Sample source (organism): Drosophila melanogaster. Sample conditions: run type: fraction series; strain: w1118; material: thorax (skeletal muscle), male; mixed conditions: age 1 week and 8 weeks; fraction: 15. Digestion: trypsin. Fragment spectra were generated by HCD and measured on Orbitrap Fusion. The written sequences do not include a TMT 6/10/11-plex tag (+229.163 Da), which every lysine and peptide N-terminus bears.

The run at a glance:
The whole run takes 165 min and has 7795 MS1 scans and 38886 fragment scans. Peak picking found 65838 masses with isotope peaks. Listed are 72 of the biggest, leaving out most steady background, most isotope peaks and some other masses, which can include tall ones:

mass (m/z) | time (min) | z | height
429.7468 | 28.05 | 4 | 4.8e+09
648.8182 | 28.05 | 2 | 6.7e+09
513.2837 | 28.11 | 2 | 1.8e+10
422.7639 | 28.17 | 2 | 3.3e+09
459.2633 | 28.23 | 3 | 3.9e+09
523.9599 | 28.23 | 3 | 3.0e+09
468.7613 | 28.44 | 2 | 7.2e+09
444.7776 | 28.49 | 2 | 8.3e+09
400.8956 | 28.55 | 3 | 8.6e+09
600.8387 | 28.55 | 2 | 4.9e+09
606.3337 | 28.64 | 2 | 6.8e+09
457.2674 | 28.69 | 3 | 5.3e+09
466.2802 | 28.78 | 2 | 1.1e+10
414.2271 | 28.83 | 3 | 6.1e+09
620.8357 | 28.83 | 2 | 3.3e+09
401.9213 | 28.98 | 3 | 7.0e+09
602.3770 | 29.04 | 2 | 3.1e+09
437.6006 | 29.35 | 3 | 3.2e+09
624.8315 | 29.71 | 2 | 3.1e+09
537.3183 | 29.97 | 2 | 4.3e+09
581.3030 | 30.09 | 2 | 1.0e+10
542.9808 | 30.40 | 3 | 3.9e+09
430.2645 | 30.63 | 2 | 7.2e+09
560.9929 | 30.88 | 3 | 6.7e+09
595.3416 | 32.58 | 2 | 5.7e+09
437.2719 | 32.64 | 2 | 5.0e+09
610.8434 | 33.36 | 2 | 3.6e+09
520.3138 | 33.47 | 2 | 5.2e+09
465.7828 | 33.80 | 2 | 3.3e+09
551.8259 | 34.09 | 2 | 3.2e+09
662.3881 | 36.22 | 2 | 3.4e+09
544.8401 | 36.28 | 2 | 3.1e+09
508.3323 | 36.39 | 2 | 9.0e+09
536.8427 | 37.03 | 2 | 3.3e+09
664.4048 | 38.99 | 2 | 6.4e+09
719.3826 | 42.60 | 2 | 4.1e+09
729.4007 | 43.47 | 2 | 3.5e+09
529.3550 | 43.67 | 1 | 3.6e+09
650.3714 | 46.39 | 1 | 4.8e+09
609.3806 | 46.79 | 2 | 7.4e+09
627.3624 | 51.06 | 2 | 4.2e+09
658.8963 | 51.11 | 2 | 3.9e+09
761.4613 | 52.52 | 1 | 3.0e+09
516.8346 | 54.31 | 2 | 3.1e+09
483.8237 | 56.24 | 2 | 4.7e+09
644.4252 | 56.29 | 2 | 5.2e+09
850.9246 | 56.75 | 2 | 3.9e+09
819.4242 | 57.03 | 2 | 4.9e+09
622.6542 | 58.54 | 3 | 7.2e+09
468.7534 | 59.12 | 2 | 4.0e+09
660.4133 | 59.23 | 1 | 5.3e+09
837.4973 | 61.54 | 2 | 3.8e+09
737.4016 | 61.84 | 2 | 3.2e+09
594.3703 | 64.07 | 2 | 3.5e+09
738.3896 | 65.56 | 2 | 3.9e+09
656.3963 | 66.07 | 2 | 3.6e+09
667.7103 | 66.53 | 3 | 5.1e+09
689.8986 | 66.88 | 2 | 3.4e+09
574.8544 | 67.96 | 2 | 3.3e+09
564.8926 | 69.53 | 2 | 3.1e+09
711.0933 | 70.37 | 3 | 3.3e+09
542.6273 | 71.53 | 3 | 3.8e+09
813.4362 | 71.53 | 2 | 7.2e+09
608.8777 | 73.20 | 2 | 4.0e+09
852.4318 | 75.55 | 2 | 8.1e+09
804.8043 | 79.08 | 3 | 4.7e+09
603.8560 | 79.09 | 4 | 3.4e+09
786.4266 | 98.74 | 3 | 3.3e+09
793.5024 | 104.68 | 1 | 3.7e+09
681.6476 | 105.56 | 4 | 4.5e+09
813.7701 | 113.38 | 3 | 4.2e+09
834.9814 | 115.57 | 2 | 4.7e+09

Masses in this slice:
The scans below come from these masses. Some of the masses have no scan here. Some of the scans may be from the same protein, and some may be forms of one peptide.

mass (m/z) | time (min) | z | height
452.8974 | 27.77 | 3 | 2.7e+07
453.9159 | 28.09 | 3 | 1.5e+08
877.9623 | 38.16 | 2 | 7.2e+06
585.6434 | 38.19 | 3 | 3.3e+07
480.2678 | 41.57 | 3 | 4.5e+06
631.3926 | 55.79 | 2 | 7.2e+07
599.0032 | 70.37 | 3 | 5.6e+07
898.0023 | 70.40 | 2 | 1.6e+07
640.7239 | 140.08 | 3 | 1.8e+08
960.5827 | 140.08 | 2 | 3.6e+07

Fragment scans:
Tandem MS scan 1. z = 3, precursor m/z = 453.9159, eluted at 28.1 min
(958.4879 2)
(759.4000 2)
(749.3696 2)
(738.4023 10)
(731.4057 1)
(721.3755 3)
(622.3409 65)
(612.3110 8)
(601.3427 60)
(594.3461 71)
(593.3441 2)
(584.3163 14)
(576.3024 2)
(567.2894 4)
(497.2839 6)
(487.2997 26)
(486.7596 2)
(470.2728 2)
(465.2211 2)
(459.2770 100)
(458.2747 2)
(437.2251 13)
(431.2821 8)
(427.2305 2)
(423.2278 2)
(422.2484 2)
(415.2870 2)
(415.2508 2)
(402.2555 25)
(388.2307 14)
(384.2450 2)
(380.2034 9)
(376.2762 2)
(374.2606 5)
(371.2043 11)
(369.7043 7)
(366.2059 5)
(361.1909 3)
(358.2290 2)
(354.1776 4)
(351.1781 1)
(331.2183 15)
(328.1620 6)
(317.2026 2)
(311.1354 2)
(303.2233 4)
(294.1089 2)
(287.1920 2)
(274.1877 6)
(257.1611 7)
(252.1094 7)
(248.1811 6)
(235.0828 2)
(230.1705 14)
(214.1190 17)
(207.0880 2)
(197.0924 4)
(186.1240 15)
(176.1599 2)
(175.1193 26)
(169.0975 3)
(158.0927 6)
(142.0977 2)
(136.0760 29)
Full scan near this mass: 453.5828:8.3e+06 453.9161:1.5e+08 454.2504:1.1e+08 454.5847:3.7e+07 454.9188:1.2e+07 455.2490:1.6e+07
Match: TAGYHNVNVR
Estimated probability: 0.99
Peak identities:
459.2770  b3+
594.3461  a4+
622.3409  b4+
601.3427  y5+
136.0760  imm Y
175.1193  y1+
487.2997  y4+
402.2555  b2+
214.1190  internal NV
331.2183  b1+
186.1240  internal NV-CO
230.1705  cleaved tag
388.2307  y3+
584.3163  y5-NH3+
437.2251  b6++
371.2043  y3-NH3+
738.4023  y6+
380.2034  b5++
431.2821  a3+
369.7043  y6++
252.1094  internal HN
257.1611  y2-NH3+
328.1620  internal NVN
158.0927  y1-NH3+
274.1877  y2+
374.2606  a2+
303.2233  a1+
361.1909  y6-NH3++
721.3755  y6-NH3+
759.4000  b5+
384.2450  b2-H2O+
958.4879  y8+
427.2305  internal NVNV
470.2728  y4-NH3+
465.2211  internal HNVN
486.7596  b7++
731.4057  a5+
351.1781  internal HNV

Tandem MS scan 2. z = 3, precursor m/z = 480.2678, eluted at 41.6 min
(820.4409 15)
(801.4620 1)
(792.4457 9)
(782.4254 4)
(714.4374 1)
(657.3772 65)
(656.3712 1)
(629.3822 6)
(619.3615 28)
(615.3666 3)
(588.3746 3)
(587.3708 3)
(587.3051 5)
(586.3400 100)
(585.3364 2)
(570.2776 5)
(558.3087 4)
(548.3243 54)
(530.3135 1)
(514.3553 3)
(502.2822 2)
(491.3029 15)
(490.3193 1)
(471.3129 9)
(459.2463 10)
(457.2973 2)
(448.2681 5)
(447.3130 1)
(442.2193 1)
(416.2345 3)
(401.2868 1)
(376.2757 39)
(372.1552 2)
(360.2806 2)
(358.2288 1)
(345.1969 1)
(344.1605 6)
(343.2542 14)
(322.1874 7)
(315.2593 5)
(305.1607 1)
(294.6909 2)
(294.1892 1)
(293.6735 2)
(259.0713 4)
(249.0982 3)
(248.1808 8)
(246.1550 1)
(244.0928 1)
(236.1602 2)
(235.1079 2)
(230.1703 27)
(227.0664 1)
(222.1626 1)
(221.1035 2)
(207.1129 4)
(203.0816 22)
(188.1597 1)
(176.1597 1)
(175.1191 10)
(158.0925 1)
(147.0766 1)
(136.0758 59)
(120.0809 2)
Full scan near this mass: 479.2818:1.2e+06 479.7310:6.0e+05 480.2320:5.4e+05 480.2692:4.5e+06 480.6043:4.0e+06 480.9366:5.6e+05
Match: LQDAYAGDK
Estimated probability: 0.99
Peak identities:
586.3400  b3+
657.3772  b4+
136.0758  imm Y
548.3243  y3+
376.2757  y1+
619.3615  y4+
230.1703  cleaved tag
820.4409  b5+
491.3029  y2+
343.2542  b1+
471.3129  b2+
792.4457  a5+
629.3822  a4+
315.2593  a1+
207.1129  internal AY-CO
782.4254  y5+
235.1079  internal AY
244.0928  internal QD
246.1550  y2++
530.3135  y3-H2O+

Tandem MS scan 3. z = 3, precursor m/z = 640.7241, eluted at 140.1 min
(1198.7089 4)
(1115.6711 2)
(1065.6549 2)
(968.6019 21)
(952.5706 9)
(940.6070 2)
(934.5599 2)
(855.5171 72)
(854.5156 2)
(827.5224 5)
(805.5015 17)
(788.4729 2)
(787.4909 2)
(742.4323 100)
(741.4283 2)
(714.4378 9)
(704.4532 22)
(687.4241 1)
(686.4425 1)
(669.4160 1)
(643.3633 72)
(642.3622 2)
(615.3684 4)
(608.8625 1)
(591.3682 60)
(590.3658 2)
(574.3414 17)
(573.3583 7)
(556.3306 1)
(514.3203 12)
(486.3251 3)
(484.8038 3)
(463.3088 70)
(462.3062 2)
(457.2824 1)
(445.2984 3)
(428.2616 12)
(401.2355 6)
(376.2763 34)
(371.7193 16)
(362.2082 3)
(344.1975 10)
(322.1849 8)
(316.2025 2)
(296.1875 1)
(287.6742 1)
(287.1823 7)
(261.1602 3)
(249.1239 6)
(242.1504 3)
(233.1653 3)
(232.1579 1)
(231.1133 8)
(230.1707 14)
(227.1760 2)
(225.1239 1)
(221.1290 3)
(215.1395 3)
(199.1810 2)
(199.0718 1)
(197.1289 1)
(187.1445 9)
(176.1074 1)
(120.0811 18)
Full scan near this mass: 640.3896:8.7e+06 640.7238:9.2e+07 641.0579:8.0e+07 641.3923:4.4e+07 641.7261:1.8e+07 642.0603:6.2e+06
Match: GNLEVLLFTLQSK
Estimated probability: 0.99
Peak identities:
742.4323  b5+
643.3633  b4+
855.5171  b6+
463.3088  y2+
591.3682  y3+
376.2763  y1+
704.4532  y4+
968.6019  b7+
120.0811  imm F
574.3414  y3-NH3+
805.5015  y5+
230.1707  cleaved tag
514.3203  b3+
344.1975  internal LFT-H2O
714.4378  a5+
952.5706  y6+
187.1445  internal TL-CO
231.1133  internal FT-H2O
573.3583  y3-H2O+
287.1823  y3-H2O++
249.1239  internal FT
401.2355  b2+
827.5224  a6+
615.3684  a4+
1198.7089  b9-H2O+
233.1653  internal LF-CO
486.3251  a3+
221.1290  internal FT-CO
215.1395  internal TL
242.1504  internal LQ
362.2082  internal LFT
261.1602  internal LF
445.2984  y2-H2O+
199.1810  internal LL-CO
227.1760  internal LL
1115.6711  b8+
934.5599  y6-H2O+
788.4729  y5-NH3+
940.6070  a7+
787.4909  y5-H2O+
1065.6549  y7+
287.6742  y3-NH3++
232.1579  y2++
687.4241  y4-NH3+
296.1875  y3++
686.4425  y4-H2O+
197.1289  internal TL-H2O

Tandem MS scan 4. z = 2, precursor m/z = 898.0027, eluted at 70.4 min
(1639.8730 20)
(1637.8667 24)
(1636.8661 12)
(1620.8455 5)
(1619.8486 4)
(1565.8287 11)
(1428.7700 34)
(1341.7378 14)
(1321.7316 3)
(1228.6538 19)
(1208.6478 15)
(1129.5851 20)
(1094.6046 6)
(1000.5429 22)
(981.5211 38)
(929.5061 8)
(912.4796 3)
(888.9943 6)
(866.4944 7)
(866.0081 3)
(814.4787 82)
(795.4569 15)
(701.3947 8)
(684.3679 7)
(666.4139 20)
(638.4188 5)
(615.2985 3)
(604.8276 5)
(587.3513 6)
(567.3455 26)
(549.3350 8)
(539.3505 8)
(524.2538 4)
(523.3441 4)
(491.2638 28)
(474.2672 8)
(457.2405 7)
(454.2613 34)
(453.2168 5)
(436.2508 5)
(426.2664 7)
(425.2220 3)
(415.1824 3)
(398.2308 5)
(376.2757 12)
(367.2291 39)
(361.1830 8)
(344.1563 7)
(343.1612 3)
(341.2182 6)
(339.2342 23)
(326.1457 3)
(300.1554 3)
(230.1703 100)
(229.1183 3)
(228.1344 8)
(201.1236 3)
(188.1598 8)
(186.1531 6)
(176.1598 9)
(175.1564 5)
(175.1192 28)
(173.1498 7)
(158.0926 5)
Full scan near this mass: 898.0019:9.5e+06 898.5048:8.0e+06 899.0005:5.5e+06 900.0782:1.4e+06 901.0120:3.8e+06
Match: HSLVEADINILGER
Estimated probability: 0.99
Peak identities:
230.1703  cleaved tag
814.4787  y7+
367.2291  b1+
981.5211  b7+
1428.7700  y13+
454.2613  b2+
491.2638  b7++
175.1192  y1+
567.3455  b3+
339.2342  a1+
1000.5429  y9+
666.4139  b4+
1129.5851  y10+
1228.6538  y11+
795.4569  b5+
1208.6478  b9+
1341.7378  y12+
228.1344  internal IN
474.2672  y4+
549.3350  b3-H2O+
929.5061  y8+
361.1830  y3+
701.3947  y6+
539.3505  a3+
426.2664  a2+
866.4944  b6+
457.2405  y4-NH3+
684.3679  y6-NH3+
344.1563  y3-NH3+
1094.6046  b8+
341.2182  internal INI
587.3513  y5+
888.9943  parent-H2O++
604.8276  b9++
436.2508  b2-H2O+
158.0926  y1-NH3+
638.4188  a4+
1321.7316  b10+
300.1554  internal VEA
415.1824  internal VEAD
201.1236  internal SL
343.1612  internal DIN
229.1183  internal VE
912.4796  y8-NH3+

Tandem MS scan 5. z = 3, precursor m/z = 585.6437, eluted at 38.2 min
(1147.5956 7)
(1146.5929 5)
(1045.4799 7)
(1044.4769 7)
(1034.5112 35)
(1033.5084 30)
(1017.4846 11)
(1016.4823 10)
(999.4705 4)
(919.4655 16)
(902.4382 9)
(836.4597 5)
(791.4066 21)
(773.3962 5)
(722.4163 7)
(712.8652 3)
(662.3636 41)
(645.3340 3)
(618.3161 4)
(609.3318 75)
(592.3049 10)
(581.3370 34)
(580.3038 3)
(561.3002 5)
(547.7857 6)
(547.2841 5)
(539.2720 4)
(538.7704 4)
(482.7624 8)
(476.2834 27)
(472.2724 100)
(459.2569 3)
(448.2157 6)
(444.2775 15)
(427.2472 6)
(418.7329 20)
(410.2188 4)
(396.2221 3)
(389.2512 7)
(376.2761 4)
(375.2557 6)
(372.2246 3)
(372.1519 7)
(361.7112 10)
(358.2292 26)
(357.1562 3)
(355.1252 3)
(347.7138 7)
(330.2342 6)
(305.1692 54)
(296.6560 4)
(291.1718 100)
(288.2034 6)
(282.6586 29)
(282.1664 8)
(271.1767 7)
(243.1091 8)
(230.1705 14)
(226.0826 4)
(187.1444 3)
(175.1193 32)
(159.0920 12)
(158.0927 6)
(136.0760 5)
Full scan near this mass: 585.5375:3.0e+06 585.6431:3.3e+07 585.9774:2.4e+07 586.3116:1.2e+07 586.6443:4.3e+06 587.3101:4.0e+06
Match: QNHLNQEWSTLR
Estimated probability: 0.99
Peak identities:
472.2724  b2+
609.3318  b3+
305.1692  b3++
662.3636  y5+
1034.5112  y8+ isotope
581.3370  a3+
175.1193  y1+
1033.5084  y8+
476.2834  y4+
358.2292  b1+
791.4066  y6+
418.7329  b5++
919.4655  y7+
444.2775  a2+
230.1705  cleaved tag
159.0920  imm W
1017.4846  y8-NH3+ isotope
1016.4823  y8-NH3+
361.7112  b4++
592.3049  b3-NH3+
902.4382  y7-NH3+
243.1091  internal NQ
482.7624  b6++
722.4163  b4+
389.2512  y3+
372.1519  internal NQE
1147.5956  y9+ isotope
271.1767  y2-NH3+
288.2034  y2+
547.7857  b7++ isotope
330.2342  a1+
158.0927  y1-NH3+
1146.5929  y9+
773.3962  y6-H2O+
547.2841  b7++
836.4597  b5+
539.2720  b7-NH3++ isotope
296.6560  b3-NH3++
410.2188  b5-NH3++
538.7704  b7-NH3++
459.2569  y4-NH3+
645.3340  y5-NH3+
372.2246  y3-NH3+

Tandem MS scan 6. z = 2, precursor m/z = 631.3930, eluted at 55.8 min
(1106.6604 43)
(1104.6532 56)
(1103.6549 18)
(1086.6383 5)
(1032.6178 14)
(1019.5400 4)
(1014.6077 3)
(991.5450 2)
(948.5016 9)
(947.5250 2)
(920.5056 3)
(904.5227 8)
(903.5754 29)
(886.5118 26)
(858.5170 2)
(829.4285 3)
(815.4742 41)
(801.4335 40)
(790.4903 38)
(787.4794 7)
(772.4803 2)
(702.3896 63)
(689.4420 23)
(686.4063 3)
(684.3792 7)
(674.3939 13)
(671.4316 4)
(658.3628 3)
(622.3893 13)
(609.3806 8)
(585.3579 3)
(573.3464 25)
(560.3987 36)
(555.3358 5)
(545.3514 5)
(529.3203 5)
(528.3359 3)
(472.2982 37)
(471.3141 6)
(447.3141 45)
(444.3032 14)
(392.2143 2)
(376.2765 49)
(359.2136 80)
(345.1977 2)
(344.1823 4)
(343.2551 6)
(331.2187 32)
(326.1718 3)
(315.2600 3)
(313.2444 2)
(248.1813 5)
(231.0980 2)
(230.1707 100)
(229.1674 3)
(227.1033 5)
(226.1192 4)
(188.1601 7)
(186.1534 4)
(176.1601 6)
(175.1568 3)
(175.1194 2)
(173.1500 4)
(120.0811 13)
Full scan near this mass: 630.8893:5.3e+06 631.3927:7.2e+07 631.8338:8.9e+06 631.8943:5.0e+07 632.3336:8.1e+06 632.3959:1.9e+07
Match: ELTELAK
Estimated probability: 0.85
Other contenders: EITELAK (confidence 0.10)
Peak identities (top candidate):
230.1707  cleaved tag
359.2136  b1+
702.3896  b4+
376.2765  y1+
447.3141  y2+
815.4742  b5+
790.4903  y5+
472.2982  b2+
560.3987  y3+
331.2187  a1+
903.5754  y6+
886.5118  b6+
573.3464  b3+
689.4420  y4+
444.3032  a2+
674.3939  a4+
622.3893  parent-H2O++
787.4794  a5+
684.3792  b4-H2O+
545.3514  a3+
555.3358  b3-H2O+
671.4316  y4-H2O+
344.1823  internal LTE
326.1718  internal LTE-H2O
231.0980  internal TE
858.5170  a6+
772.4803  y5-H2O+

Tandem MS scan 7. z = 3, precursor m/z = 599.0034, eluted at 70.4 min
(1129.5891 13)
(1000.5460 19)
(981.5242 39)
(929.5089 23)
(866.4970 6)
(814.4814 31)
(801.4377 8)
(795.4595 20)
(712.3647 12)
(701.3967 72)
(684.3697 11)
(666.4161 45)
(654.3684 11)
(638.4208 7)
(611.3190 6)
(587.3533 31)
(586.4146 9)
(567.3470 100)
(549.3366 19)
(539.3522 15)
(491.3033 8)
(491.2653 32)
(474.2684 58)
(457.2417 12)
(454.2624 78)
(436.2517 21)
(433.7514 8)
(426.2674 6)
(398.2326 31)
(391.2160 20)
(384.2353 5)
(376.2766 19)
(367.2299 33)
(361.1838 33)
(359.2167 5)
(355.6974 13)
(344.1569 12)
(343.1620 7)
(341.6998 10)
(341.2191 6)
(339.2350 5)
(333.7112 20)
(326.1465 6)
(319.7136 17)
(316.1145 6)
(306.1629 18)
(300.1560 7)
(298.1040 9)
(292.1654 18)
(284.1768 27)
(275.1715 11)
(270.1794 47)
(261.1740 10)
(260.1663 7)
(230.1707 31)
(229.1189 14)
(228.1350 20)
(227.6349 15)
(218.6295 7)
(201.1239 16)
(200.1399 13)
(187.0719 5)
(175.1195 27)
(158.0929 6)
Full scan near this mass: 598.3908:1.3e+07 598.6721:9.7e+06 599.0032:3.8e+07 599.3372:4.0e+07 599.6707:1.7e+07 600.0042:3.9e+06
Same neutral mass as scan 4, at another charge and at about the same time. Recurring here: that scan's y3+, y4+, y5+, y6+, y7+, y8+, y9+ and y10+.
Match: HSLVEADINILGER
Estimated probability: 0.99
Peak identities:
567.3470  b3+
454.2624  b2+
701.3967  y6+
474.2684  y4+
666.4161  b4+
981.5242  b7+
361.1838  y3+
367.2299  b1+
491.2653  b7++
230.1707  cleaved tag
814.4814  y7+
398.2326  b5++
587.3533  y5+
175.1195  y1+
284.1768  b3++
929.5089  y8+
436.2517  b2-H2O+
795.4595  b5+
228.1350  internal IN
333.7112  b4++
549.3366  b3-H2O+
1000.5460  y9+
201.1239  internal SL
539.3522  a3+
227.6349  b2++
229.1189  internal VE
1129.5891  y10+
200.1399  internal IN-CO
457.2417  y4-NH3+
344.1569  y3-NH3+
275.1715  b3-H2O++
684.3697  y6-NH3+
298.1040  internal EAD-H2O
433.7514  b6++
343.1620  internal DIN
218.6295  b2-H2O++
638.4208  a4+
300.1560  internal VEA
316.1145  internal EAD
426.2674  a2+
866.4970  b6+
158.0929  y1-NH3+
341.2191  internal INI
187.0719  internal AD
339.2350  a1+

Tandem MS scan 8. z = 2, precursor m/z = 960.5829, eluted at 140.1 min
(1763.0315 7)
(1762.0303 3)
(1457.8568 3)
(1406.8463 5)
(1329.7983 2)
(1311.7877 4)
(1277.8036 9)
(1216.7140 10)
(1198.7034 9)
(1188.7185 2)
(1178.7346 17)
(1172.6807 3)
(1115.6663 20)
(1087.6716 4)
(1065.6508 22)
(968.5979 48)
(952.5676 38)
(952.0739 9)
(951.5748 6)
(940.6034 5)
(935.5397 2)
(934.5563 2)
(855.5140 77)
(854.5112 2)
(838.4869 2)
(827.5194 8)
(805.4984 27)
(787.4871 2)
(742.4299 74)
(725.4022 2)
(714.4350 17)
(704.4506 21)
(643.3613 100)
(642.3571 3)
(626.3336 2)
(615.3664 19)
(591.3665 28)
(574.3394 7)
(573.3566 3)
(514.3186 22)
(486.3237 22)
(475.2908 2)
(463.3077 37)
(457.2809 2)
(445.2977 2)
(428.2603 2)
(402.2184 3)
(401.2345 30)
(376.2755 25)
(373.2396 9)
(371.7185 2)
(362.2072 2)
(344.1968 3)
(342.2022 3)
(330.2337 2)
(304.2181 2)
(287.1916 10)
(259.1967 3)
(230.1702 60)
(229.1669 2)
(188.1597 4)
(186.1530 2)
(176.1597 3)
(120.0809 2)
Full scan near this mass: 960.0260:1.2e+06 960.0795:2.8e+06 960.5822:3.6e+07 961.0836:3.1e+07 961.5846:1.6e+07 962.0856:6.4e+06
The same neutral mass as scan 3, in a different charge state and at about the same time. The peaks in common include scan 3's b8+, y1+, y2+, y3+, y4+, y5+, y6+ and y7+.
Match: GNLEVLLFTLQSK
Estimated probability: 0.99
Peak identities:
643.3613  b4+
855.5140  b6+
742.4299  b5+
230.1702  cleaved tag
968.5979  b7+
952.5676  y6+
463.3077  y2+
401.2345  b2+
591.3665  y3+
805.4984  y5+
376.2755  y1+
486.3237  a3+
1065.6508  y7+
514.3186  b3+
704.4506  y4+
1115.6663  b8+
615.3664  a4+
1178.7346  y8+
714.4350  a5+
1216.7140  b9+
287.1916  b1+
373.2396  a2+
1198.7034  b9-H2O+
1277.8036  y9+
952.0739  parent-NH3++
827.5194  a6+
574.3394  y3-NH3+
951.5748  parent-H2O++
940.6034  a7+
1406.8463  y10+
1311.7877  b10-H2O+
1087.6716  a8+
259.1967  a1+
344.1968  internal LFT-H2O
1457.8568  b11+
342.2022  internal LEV
573.3566  y3-H2O+
1329.7983  b10+
362.2072  internal LFT
120.0809  imm F
934.5563  y6-H2O+
838.4869  b6-NH3+
626.3336  b4-NH3+
1188.7185  a9+
445.2977  y2-H2O+
787.4871  y5-H2O+
725.4022  b5-NH3+
475.2908  internal LLFT
935.5397  y6-NH3+

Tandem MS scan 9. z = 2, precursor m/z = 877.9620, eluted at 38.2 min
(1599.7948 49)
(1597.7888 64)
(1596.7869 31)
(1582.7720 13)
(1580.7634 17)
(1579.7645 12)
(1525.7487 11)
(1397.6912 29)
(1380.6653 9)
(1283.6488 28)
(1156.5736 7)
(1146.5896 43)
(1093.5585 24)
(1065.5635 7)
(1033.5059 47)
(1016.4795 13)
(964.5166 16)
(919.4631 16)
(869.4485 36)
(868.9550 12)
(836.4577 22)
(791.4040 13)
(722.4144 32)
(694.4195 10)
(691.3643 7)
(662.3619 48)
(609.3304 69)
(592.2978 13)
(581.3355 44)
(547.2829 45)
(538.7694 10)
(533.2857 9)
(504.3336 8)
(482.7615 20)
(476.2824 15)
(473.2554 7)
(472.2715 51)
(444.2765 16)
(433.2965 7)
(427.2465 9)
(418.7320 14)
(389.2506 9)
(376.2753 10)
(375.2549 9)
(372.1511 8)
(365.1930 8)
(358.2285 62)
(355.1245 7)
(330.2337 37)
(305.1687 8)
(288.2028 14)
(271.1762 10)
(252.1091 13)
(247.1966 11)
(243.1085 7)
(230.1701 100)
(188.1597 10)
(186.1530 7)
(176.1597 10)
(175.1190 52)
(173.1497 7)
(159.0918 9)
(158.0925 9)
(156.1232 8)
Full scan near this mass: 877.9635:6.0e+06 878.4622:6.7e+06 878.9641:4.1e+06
The same neutral mass as scan 5, in a different charge state and at about the same time. Recurring here: scan 5's y2+, y3+, y4+, y5+, y6+, y7+, y8+ and y9+.
Match: QNHLNQEWSTLR
Estimated probability: 0.99
Peak identities:
230.1701  cleaved tag
609.3304  b3+
358.2285  b1+
175.1190  y1+
472.2715  b2+
662.3619  y5+
1033.5059  y8+
547.2829  b7++
581.3355  a3+
1146.5896  y9+
330.2337  a1+
869.4485  parent-NH3++
722.4144  b4+
1397.6912  y11+
1283.6488  y10+
1093.5585  b7+
836.4577  b5+
482.7615  b6++
964.5166  b6+
444.2765  a2+
919.4631  y7+
476.2824  y4+
288.2028  y2+
592.2978  b3-NH3+
791.4040  y6+
1016.4795  y8-NH3+
252.1091  internal NH
868.9550  parent-H2O++
538.7694  b7-NH3++
694.4195  a4+
271.1762  y2-NH3+
389.2506  y3+
159.0918  imm W
1380.6653  y11-NH3+
158.0925  y1-NH3+
372.1511  internal NQE
365.1930  internal NHL
1065.5635  a7+
243.1085  internal NQ

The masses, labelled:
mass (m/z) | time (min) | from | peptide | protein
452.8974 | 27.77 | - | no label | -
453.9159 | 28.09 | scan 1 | TAGYHNVNVR | beta-Spec
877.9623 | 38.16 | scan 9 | QNHLNQEWSTLR | beta-Spec
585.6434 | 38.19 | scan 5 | QNHLNQEWSTLR | beta-Spec
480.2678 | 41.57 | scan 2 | LQDAYAGDK | beta-Spec
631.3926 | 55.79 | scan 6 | ELTELAK | beta-Spec
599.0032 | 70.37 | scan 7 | HSLVEADINILGER | beta-Spec
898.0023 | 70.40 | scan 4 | HSLVEADINILGER | beta-Spec
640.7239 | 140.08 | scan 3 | GNLEVLLFTLQSK | beta-Spec
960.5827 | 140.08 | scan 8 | GNLEVLLFTLQSK | beta-Spec

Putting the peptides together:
- Scans 1, 2, 3, 4, 5, 6, 7, 8 and 9: 6 peptides of Spectrin beta chain (beta-Spec, Q00963). These scans cover residues 183-192, 356-368, 566-579, 830-836, 927-938 and 1871-1879 of its 2291 residues.